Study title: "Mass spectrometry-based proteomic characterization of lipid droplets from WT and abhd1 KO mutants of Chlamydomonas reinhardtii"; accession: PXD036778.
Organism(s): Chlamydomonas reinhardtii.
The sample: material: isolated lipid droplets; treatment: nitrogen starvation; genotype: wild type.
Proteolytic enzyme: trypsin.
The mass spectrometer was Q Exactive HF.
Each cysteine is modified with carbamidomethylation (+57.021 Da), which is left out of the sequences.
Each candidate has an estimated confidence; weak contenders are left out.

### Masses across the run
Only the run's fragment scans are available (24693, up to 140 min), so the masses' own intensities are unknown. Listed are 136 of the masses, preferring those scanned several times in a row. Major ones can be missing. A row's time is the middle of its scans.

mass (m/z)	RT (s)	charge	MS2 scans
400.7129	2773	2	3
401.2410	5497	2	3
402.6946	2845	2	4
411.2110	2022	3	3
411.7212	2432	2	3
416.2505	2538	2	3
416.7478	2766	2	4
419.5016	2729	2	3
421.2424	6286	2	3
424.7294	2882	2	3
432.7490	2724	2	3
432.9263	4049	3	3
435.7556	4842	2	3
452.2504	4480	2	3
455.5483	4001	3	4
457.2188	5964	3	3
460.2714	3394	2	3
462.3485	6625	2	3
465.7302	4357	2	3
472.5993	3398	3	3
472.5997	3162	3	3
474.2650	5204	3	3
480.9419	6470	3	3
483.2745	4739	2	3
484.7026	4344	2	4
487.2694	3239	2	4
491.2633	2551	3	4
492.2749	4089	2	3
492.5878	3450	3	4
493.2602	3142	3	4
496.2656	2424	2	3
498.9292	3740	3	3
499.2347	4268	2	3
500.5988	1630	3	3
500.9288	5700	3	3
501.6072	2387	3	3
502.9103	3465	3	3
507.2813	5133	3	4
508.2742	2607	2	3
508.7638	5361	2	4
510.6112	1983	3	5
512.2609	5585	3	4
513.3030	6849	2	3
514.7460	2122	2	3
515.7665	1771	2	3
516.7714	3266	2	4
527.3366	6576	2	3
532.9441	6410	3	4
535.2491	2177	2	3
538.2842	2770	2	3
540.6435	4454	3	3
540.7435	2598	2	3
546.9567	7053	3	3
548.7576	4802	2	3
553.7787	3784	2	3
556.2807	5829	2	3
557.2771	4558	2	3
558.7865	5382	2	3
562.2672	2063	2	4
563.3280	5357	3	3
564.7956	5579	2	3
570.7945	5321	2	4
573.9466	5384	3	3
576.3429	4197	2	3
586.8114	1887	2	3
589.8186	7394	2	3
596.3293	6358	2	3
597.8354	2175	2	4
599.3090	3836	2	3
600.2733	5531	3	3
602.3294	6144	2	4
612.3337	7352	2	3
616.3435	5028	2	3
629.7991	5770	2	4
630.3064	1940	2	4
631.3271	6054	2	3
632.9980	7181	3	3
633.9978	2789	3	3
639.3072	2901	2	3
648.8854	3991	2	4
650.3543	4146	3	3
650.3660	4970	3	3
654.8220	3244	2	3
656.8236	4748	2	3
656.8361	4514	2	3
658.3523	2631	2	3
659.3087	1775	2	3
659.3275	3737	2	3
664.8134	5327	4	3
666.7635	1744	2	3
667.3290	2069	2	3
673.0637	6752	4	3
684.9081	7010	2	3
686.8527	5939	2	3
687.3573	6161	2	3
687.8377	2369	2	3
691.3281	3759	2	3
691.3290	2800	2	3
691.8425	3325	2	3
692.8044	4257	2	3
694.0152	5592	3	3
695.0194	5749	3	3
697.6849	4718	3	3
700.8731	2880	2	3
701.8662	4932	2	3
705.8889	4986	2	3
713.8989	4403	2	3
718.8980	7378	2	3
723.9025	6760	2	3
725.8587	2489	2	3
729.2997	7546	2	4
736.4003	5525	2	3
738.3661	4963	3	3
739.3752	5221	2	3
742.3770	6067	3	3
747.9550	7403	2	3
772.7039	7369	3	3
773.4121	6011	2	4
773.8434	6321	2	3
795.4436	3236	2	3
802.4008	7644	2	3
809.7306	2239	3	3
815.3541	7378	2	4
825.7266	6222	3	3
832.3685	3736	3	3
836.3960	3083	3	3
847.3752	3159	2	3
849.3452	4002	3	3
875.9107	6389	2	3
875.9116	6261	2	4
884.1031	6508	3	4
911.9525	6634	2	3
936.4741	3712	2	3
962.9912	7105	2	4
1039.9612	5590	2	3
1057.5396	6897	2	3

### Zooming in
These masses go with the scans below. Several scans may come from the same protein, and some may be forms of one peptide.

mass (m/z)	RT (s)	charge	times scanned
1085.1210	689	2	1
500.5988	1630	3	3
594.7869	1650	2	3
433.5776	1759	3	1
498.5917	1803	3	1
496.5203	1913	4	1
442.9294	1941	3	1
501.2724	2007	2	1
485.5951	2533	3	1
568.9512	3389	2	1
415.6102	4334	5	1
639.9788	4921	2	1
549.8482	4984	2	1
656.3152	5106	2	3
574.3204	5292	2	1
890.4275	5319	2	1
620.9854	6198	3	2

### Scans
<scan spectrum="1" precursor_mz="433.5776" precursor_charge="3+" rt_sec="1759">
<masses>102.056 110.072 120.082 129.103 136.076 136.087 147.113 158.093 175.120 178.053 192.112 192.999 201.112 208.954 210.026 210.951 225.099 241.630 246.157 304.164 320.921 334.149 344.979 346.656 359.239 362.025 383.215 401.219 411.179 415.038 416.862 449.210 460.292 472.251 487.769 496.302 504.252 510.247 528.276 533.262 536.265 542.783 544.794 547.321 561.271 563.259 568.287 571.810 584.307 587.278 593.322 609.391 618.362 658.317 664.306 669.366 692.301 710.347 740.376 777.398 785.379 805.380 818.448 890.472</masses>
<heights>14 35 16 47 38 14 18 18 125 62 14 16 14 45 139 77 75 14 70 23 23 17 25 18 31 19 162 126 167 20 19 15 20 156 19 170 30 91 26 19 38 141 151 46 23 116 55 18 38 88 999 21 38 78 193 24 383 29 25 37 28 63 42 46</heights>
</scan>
Proposed peptide: IPNRAEASTLAR (high)
From: PTC1m (PTC1p, A8HYL9)
Peak labels: imm E (102.056), y1-NH3 (158.093), y1 (175.120), y2 (246.157), y3 (359.239), y4 (460.292), y9 2+ (487.769), y10 2+ (544.794), y5 (547.321), PNRAE internal (568.287), y11-H2O 2+ (584.307), y11 2+ (593.322), y6 (618.362), y8 (818.448)
Probable co-eluting peptide: YRENELLHAR [z=3] - y3 (383.215), y4 (496.302), b4 (563.259), b5 (692.301)

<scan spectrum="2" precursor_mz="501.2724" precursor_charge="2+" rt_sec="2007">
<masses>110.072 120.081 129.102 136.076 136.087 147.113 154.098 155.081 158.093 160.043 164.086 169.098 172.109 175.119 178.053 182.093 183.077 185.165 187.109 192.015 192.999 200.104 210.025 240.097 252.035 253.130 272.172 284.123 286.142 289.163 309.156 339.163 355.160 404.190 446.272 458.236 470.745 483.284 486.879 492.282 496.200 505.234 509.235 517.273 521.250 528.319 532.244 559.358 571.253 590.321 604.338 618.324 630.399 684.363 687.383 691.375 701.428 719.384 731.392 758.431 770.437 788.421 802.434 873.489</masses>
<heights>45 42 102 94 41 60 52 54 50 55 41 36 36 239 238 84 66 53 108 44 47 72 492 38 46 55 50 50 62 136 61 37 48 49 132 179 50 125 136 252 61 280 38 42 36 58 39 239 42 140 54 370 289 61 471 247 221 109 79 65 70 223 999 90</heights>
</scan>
Proposed peptide: QAALLGEGSR (high)
From: Uncharacterized protein (CHLRE_09g411300v5, A0A2K3DFL2)
Peak labels: y1-NH3 (158.093), a2 (172.109), y1 (175.119), b2-H2O (182.093), b2-NH3 (183.077), b2 (200.104), b3-H2O (253.130), y5 (505.234), y6 (618.324), y7 (731.392), y8 (802.434), y9 (873.489)

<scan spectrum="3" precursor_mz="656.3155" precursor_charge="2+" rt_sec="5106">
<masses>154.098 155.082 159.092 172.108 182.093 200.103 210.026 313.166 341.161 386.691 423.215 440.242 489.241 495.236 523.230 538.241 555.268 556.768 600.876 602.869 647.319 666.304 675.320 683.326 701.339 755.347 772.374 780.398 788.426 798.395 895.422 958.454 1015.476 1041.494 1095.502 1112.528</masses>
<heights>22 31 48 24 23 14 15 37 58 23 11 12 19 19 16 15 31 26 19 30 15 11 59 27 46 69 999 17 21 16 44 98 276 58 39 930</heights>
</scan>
Proposed peptide: QAPGWPWRDQA (high)
From: DUF1365-domain-containing protein (CHLRE_06g269300v5, A0A2K3DN87)
Peak labels: PG internal (155.082), imm W (159.092), a2 (172.108), b2-H2O (182.093), b2 (200.103), PGW internal (341.161), y6 2+ (386.691), PWR internal (440.242), y4 (489.241), b5-NH3 (523.230), PWRD internal (555.268), y9 2+ (556.768), y5 (675.320), PWRDQ internal (683.326), y6-NH3 (755.347), y6 (772.374), PGWPWR internal (780.398), y7 (958.454), y8 (1015.476), y9-NH3 (1095.502), y9 (1112.528)

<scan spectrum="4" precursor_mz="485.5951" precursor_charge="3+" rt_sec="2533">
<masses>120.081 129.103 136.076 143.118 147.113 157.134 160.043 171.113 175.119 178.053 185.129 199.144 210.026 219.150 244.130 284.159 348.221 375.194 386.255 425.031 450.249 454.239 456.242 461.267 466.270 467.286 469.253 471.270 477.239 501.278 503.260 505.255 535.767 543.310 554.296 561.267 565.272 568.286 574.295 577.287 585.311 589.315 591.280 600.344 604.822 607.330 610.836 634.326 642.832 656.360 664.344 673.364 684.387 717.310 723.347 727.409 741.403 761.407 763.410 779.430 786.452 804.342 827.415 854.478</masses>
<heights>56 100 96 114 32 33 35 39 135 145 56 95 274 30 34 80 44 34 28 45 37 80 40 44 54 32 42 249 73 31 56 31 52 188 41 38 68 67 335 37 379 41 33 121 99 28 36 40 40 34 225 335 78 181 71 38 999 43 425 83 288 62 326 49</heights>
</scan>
Proposed peptide: GLLTDKYVDM(ox)KR (high)
From: Acyl-coenzyme A oxidase (CHLRE_05g232002v5, A0A2K3DRX6)
Peak labels: imm Y (136.076), a2 (143.118), b2 (171.113), y1 (175.119), y3 (450.249), y7-H2O 2+ (469.253), y4-CH4SO (501.278), b9 2+ (503.260), y8 2+ (535.767), y4 (565.272), y9-H2O 2+ (577.287), y5-CH4SO (600.344), y10-CH4SO 2+ (610.836), y10-NH3 2+ (634.326), y10 2+ (642.832), y5 (664.344), y6-CH4SO (763.410), y6 (827.415)

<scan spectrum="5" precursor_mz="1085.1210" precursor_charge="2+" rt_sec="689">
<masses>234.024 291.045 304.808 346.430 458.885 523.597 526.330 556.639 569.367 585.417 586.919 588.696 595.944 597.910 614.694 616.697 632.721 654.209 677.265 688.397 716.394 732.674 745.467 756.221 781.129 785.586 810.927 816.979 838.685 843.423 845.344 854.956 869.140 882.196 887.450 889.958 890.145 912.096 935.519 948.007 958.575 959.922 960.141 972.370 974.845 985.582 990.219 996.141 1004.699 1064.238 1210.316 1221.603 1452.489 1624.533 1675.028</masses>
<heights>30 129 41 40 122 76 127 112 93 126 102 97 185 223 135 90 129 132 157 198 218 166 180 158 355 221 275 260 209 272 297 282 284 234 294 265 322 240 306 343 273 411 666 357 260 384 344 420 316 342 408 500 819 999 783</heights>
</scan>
Proposed peptide: unidentified

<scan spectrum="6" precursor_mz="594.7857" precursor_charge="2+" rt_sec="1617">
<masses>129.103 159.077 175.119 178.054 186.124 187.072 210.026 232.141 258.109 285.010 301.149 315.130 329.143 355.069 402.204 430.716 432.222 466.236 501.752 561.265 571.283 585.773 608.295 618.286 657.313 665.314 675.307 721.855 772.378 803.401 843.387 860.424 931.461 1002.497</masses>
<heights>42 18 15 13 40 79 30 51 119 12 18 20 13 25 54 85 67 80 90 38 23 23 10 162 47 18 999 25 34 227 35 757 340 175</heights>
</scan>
Proposed peptide: GEAAGKGGEAEGR (high)
From: Glycoside hydrolase (CHLRE_03g171050v5, A0A2K3DX29)
Peak labels: a2 (159.077), y1 (175.119), GK internal (186.124), b2 (187.072), y2 (232.141), b3 (258.109), a4 (301.149), GGEA internal (315.130), b4 (329.143), y8 2+ (402.204), y9 2+ (430.716), y4 (432.222), y10 2+ (466.236), y11 2+ (501.752), y5 (561.265), b7 (571.283), y6 (618.286), y7 (675.307), y8 (803.401), y9 (860.424), y10 (931.461), y11 (1002.497)

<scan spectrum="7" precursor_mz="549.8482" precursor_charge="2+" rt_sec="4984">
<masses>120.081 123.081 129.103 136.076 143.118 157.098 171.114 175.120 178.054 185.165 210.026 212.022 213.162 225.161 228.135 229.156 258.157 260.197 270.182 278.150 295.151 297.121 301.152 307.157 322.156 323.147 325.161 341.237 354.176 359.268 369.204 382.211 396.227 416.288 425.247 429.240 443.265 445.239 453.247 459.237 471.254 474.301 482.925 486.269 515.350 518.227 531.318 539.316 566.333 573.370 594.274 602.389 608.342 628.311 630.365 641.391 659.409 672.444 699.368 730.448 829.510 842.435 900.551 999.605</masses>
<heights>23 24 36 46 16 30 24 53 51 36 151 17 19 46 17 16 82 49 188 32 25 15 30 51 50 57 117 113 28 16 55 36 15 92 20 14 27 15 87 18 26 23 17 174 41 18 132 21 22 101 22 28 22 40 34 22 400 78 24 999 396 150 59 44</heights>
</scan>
Proposed peptide: VGLVAGSVGVLK (high)
From: Acyl-coenzyme A oxidase (CHLRE_05g232002v5, A0A2K3DRX6)
Peak labels: a2 (129.103), GL-CO internal (143.118), b2 (157.098), GL internal (171.114), LV-CO internal (185.165), LV internal (213.162), VAG internal (228.135), y2 (260.197), b3 (270.182), GSVG internal (301.152), y3 (359.268), y4 (416.288), b7-H2O (566.333), y6 (602.389), y7 (659.409), y8 (730.448), y9 (829.510)

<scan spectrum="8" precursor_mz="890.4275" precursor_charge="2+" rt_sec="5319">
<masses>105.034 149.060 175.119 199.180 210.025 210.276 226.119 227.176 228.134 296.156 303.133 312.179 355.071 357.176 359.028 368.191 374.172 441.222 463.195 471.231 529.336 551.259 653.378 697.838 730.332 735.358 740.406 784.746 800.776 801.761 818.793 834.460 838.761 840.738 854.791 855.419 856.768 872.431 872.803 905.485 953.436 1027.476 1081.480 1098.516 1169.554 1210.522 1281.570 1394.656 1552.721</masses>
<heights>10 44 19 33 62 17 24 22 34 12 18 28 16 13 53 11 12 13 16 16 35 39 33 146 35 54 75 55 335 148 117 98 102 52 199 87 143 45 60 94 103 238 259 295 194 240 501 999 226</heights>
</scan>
Proposed peptide: VQASLAEGASLSDAW(diox)SR (fairly high)
From: Photosystem II CP47 reaction center protein (psbB, P37255)
Peak labels: y1 (175.119), b2 (228.134), b4-H2O (368.191), y3-NH3 (463.195), y4 (551.259), y13 2+ (697.838), y8 (953.436), y10 (1081.480), y11 (1210.522), y12 (1281.570), y13 (1394.656), y15 (1552.721)

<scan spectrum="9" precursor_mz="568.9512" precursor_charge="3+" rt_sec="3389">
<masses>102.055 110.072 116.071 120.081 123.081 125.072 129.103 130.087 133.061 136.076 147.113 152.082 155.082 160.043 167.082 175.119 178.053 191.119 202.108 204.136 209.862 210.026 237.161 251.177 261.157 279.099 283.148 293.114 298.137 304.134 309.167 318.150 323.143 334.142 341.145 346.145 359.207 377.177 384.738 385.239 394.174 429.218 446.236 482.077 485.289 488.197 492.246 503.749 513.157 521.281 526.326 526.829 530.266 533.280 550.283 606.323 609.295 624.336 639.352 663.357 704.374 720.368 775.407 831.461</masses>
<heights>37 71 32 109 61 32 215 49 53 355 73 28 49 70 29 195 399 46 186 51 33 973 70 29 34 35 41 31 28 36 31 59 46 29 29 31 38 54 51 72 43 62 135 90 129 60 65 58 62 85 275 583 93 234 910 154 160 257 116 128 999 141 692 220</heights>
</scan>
Proposed peptide: AFLRTDAYGTYANNK (medium)
From: Phospholipid/glycerol acyltransferase domain-containing protein (CHLRE_17g707300v5, A0A2K3CPD5), if the peptide is right
Peak labels: imm F (120.081), y1-H2O (129.103), y1-NH3 (130.087), imm Y (136.076), y1 (147.113), a2 (191.119), y2 (261.157), y4 (446.236), y5 (609.295), b6 (704.374), b7 (775.407)

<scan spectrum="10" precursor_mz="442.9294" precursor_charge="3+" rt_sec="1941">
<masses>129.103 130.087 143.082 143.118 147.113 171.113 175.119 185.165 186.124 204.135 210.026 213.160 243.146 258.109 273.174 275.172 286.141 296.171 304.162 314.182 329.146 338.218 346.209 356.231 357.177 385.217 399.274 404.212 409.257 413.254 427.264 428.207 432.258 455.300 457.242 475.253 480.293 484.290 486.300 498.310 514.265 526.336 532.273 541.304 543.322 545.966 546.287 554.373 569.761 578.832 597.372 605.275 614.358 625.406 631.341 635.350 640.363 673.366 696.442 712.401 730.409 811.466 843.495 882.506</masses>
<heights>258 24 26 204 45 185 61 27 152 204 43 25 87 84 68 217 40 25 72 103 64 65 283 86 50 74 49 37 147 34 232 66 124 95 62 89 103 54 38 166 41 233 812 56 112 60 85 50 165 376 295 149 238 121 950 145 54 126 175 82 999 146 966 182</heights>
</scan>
Proposed peptide: VAAGGKLVVGEAAGK (high)
From: Glycoside hydrolase (CHLRE_03g171050v5, A0A2K3DX29)
Peak labels: y1-H2O (129.103), y1-NH3 (130.087), AA internal (143.082), a2 (143.118), y1 (147.113), b2 (171.113), LV-CO internal (185.165), y2-H2O (186.124), y2 (204.135), LV internal (213.160), GGK internal (243.146), GEA internal (258.109), y3 (275.172), VGE internal (286.141), AGGK internal (314.182), GEAA internal (329.146), y4 (346.209), GGKL internal (356.231), VGEA internal (357.177), y5-H2O (457.242), y5 (475.253), b6 (484.290), y10 2+ (486.300), y6-H2O (514.265), y6 (532.273), y12 2+ (543.322), b7 (597.372), y14 2+ (614.358), y7 (631.341), b8 (696.442), y8-H2O (712.401), y8 (730.409), y9 (843.495)

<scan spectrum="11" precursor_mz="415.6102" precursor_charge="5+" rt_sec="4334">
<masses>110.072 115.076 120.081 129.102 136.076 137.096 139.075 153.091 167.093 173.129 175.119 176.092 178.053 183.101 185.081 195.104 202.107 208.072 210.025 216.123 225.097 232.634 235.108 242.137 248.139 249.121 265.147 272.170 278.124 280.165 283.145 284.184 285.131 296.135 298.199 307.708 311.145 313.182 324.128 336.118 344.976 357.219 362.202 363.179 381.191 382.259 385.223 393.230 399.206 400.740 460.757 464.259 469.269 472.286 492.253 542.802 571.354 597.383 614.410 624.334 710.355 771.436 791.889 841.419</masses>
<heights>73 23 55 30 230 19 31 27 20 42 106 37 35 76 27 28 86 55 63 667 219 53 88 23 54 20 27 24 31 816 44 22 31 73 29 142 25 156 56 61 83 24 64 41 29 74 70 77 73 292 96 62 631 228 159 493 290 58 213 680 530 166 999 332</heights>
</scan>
Proposed peptide: ASHPVYGDYFHADLVARR (high)
From: DUF1365-domain-containing protein (CHLRE_06g269300v5, A0A2K3DN87)
Peak labels: imm H (110.072), imm F (120.081), imm Y (136.076), y1 (175.119), SH internal (225.097), b3-H2O (278.124), b3 (296.135), y5 2+ (307.708), y8 3+ (313.182), HAD internal (324.128), YGD internal (336.118), y9 3+ (362.202), y7 2+ (400.740), y8-NH3 2+ (460.757), a5 (464.259), y8 2+ (469.269), b5 (492.253), y9 2+ (542.802), y5-NH3 (597.383), y5 (614.410), y10 2+ (624.334), y12 2+ (710.355), y13 2+ (791.889), y14 2+ (841.419)

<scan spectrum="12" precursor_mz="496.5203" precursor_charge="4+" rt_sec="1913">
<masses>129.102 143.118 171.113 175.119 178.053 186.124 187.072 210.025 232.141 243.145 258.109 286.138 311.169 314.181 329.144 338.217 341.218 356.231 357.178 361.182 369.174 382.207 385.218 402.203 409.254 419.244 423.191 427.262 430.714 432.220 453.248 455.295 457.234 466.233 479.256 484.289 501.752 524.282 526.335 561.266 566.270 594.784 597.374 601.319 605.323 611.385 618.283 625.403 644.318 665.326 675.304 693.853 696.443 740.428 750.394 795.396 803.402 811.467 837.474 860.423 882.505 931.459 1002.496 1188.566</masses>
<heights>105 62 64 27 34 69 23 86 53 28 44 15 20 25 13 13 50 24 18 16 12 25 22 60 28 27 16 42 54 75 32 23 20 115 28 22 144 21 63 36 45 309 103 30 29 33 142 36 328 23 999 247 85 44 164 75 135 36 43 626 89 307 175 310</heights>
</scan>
Relative to scan 10, the neutral mass is about 656.29 Da heavier. The peaks in common include scan 10's b2, b6, b7 and b8. Moved by the same mass: scan 10's y1 to 803.402 (y8 here), y2 to 860.423 (y9 here), y3 to 931.459 (y10 here), y4 to 1002.496 (y11 here), y6 to 1188.566 (y13 here).
Proposed peptide: VAAGGKLVVGEAAGKGGEAEGR (high)
From: Glycoside hydrolase (CHLRE_03g171050v5, A0A2K3DX29)
Peak labels: a2 (143.118), b2 (171.113), y1 (175.119), GK internal (186.124), GE internal (187.072), y2 (232.141), GGK internal (243.145), GEA internal (258.109), VGE internal (286.138), AGGK internal (314.181), GEAA internal (329.144), GGKL internal (356.231), VGEA internal (357.178), y3 (361.182), y8 2+ (402.203), y9 2+ (430.714), y4 (432.220), y10 2+ (466.233), b6 (484.289), y11 2+ (501.752), y5 (561.266), y12 2+ (566.270), y13 2+ (594.784), b7 (597.374), y6 (618.283), y14 2+ (644.318), y7 (675.304), y15 2+ (693.853), b8 (696.443), y16 2+ (750.394), y8 (803.402), y9 (860.423), y10 (931.459), y11 (1002.496), y13 (1188.566)

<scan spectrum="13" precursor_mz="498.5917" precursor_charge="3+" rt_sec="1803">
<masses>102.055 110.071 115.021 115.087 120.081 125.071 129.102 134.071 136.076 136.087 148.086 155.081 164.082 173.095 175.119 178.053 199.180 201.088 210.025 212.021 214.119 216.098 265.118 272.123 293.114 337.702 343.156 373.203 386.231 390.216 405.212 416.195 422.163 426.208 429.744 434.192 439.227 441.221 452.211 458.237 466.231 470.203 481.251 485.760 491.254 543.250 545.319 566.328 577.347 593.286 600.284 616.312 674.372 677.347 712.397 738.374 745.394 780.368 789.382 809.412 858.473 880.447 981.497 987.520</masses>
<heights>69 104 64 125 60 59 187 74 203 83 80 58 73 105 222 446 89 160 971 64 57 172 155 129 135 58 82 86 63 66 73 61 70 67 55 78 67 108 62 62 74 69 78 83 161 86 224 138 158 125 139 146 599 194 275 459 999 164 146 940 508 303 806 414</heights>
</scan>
Proposed peptide: AAAEAVTAAGDAKYGK (fairly high)
From: Uncharacterized protein (CHLRE_24g755497v5, A0A2K3CN34)
Peak labels: imm E (102.055), a2 (115.087), b2-H2O (125.071), y1-H2O (129.102), imm Y (136.076), b3 (214.119), AAE internal (272.123), b4 (343.156), y8 2+ (405.212), y10 2+ (491.254), y5 (566.328), y7 (738.374), y8 (809.412), y9 (880.447), y10 (981.497)

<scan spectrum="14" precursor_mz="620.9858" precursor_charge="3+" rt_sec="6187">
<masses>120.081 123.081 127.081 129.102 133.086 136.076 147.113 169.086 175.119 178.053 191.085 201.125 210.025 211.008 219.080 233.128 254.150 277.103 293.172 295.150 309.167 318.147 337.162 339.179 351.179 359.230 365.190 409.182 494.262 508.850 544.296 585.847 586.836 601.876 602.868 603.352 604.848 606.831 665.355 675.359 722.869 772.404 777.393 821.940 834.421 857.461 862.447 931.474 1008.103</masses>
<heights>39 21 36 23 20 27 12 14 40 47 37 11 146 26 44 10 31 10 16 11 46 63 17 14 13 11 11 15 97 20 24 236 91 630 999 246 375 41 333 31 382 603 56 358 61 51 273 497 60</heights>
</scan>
Proposed peptide: M(ox)AVVDLERPPAW(ox)FAAR (medium)
From: DUF1365-domain-containing protein (CHLRE_06g269300v5, A0A2K3DN87), if the peptide is right
Peak labels: imm F (120.081), y1 (175.119), a2 (191.085), b2 (219.080), b3-CH4SO (254.150), b3 (318.147), y9 2+ (544.296), y11 2+ (665.355), y12 2+ (722.869), y13 2+ (772.404), y14 2+ (821.940), y7 (834.421), y15 2+ (857.461), y8 (931.474)

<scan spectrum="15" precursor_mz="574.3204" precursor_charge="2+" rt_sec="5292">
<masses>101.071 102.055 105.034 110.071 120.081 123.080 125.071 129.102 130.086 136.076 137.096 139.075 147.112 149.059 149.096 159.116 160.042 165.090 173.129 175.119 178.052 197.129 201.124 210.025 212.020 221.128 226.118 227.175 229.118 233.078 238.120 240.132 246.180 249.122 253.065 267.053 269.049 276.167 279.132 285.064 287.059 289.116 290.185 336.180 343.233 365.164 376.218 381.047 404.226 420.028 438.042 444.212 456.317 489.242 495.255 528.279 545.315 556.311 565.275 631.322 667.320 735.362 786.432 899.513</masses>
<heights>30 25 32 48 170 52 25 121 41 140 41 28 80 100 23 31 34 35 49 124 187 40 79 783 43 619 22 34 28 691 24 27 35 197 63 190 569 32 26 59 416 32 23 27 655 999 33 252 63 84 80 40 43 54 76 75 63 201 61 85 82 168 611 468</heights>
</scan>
Proposed peptide: TFLDQSLPVK (high)
From: adenylate kinase (CHLRE_01g029750v5, A0A2K3E6L7)
Peak labels: imm Q (101.071), imm F (120.081), y1-H2O (129.102), y1-NH3 (130.086), y1 (147.112), a2 (221.128), y2 (246.180), b2 (249.122), y3 (343.233), y4 (456.317), y7 (786.432), y8 (899.513)

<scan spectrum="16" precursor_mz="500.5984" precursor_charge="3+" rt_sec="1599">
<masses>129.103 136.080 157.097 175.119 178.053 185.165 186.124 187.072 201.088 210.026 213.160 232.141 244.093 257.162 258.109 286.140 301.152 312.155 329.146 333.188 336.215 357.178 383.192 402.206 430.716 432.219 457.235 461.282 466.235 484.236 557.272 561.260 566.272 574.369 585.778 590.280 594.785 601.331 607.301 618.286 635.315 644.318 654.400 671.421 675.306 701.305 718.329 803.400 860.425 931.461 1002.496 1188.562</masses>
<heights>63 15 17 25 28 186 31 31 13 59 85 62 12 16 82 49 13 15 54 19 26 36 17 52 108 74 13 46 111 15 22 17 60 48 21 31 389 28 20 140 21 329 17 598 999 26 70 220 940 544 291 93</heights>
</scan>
Against scan 6, this peptide measures about 311.22 Da heavier. Recurring here: that scan's y7, y8, y8 2+, y9, y9 2+, y10, y10 2+ and y11.
Proposed peptide: LVVGEAAGKGGEAEGR (high)
From: Glycoside hydrolase (CHLRE_03g171050v5, A0A2K3DX29)
Peak labels: VG-CO internal (129.103), VG internal (157.097), y1 (175.119), a2 (185.165), GK internal (186.124), GE internal (187.072), EA internal (201.088), b2 (213.160), y2 (232.141), GGE internal (244.093), AGK internal (257.162), GEA internal (258.109), VGE internal (286.140), GEAA internal (329.146), VGEA internal (357.178), y8 2+ (402.206), y9 2+ (430.716), y4 (432.219), y10-H2O 2+ (457.235), y10 2+ (466.235), y12-H2O 2+ (557.272), y5 (561.260), y12 2+ (566.272), y13-H2O 2+ (585.778), y13 2+ (594.785), y6 (618.286), y14-H2O 2+ (635.315), y14 2+ (644.318), y7 (675.306), y8 (803.400), y9 (860.425), y10 (931.461), y11 (1002.496), y13 (1188.562)

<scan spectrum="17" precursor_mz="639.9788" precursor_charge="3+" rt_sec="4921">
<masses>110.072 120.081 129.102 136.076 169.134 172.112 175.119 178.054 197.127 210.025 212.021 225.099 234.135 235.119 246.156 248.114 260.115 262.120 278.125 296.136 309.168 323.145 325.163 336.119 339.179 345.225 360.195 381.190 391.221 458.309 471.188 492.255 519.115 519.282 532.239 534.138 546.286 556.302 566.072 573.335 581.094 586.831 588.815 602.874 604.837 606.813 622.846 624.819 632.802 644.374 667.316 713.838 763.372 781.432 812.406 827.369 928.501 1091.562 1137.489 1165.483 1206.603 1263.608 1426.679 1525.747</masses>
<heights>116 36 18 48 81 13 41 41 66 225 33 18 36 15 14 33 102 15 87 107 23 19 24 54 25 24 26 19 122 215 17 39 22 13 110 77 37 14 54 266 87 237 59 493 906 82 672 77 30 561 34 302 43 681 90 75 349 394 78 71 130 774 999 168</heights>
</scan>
Relative to scan 11, this peptide measures about 156.10 Da lighter. The peaks in common include scan 11's b3, b5 and y1. Moved by the same mass, divided by the ion's charge: scan 11's y5 to 458.309 (y4 here), y8 2+ to 391.221 (y7 2+ here), y10 2+ to 546.286 (y9 2+ here), y13 2+ to 713.838 (y12 2+ here), y14 2+ to 763.372 (y13 2+ here).
Proposed peptide: ASHPVYGDYFHADLVAR (high)
From: DUF1365-domain-containing protein (CHLRE_06g269300v5, A0A2K3DN87)
Peak labels: imm H (110.072), imm F (120.081), imm Y (136.076), PV-CO internal (169.134), y1 (175.119), PV internal (197.127), SH internal (225.099), HP internal (235.119), y2 (246.156), b3-H2O (278.125), b3 (296.136), YGD internal (336.119), y3 (345.225), PVY internal (360.195), y7 2+ (391.221), y4 (458.309), b5 (492.255), PVYGD internal (532.239), y9 2+ (546.286), y5 (573.335), y6 (644.374), y12 2+ (713.838), y13 2+ (763.372), y7 (781.432), b8 (827.369), y8 (928.501), y9 (1091.562), b10 (1137.489), y10 (1206.603), y11 (1263.608), y12 (1426.679), y13 (1525.747)

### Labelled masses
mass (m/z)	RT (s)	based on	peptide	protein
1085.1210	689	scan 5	no label	-
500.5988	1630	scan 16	LVVGEAAGKGGEAEGR	Glycoside hydrolase (A0A2K3DX29)
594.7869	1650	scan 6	GEAAGKGGEAEGR	Glycoside hydrolase (A0A2K3DX29)
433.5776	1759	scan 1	IPNRAEASTLAR	PTC1p
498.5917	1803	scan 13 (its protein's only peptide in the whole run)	AAAEAVTAAGDAKYGK	Uncharacterized protein (A0A2K3CN34) (rests on one peptide)
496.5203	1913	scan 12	VAAGGKLVVGEAAGKGGEAEGR	Glycoside hydrolase (A0A2K3DX29)
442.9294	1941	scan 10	VAAGGKLVVGEAAGK	Glycoside hydrolase (A0A2K3DX29)
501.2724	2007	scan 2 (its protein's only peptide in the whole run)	QAALLGEGSR	Uncharacterized protein (A0A2K3DFL2) (rests on one peptide)
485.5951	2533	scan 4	GLLTDKYVDM(ox)KR	Acyl-coenzyme A oxidase (A0A2K3DRX6)
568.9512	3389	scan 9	AFLRTDAYGTYANNK (uncertain)	Phospholipid/glycerol acyltransferase domain-containing protein (A0A2K3CPD5), if the peptide is right
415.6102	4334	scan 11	ASHPVYGDYFHADLVARR	DUF1365-domain-containing protein (A0A2K3DN87)
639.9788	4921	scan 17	ASHPVYGDYFHADLVAR	DUF1365-domain-containing protein (A0A2K3DN87)
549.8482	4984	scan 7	VGLVAGSVGVLK	Acyl-coenzyme A oxidase (A0A2K3DRX6)
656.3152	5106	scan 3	QAPGWPWRDQA	DUF1365-domain-containing protein (A0A2K3DN87)
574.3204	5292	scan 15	TFLDQSLPVK	adenylate kinase (A0A2K3E6L7)
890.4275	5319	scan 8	VQASLAEGASLSDAW(diox)SR	psbB
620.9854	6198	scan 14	M(ox)AVVDLERPPAW(ox)FAAR (uncertain)	DUF1365-domain-containing protein (A0A2K3DN87), if the peptide is right

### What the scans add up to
- Scans 3, 11 and 17: 3 peptides of DUF1365-domain-containing protein (CHLRE_06g269300v5, A0A2K3DN87). These scans cover residues 147-164 and 349-359 of its 359 residues. Scan 14 may belong here too.
- Scans 4 and 7: 2 peptides of Acyl-coenzyme A oxidase (CHLRE_05g232002v5, A0A2K3DRX6). These scans cover residues 334-345 and 396-407 of its 693 residues.
- Scans 6, 10, 12 and 16: 4 peptides of Glycoside hydrolase (CHLRE_03g171050v5, A0A2K3DX29). These scans cover residues 478-499 of its 508 residues.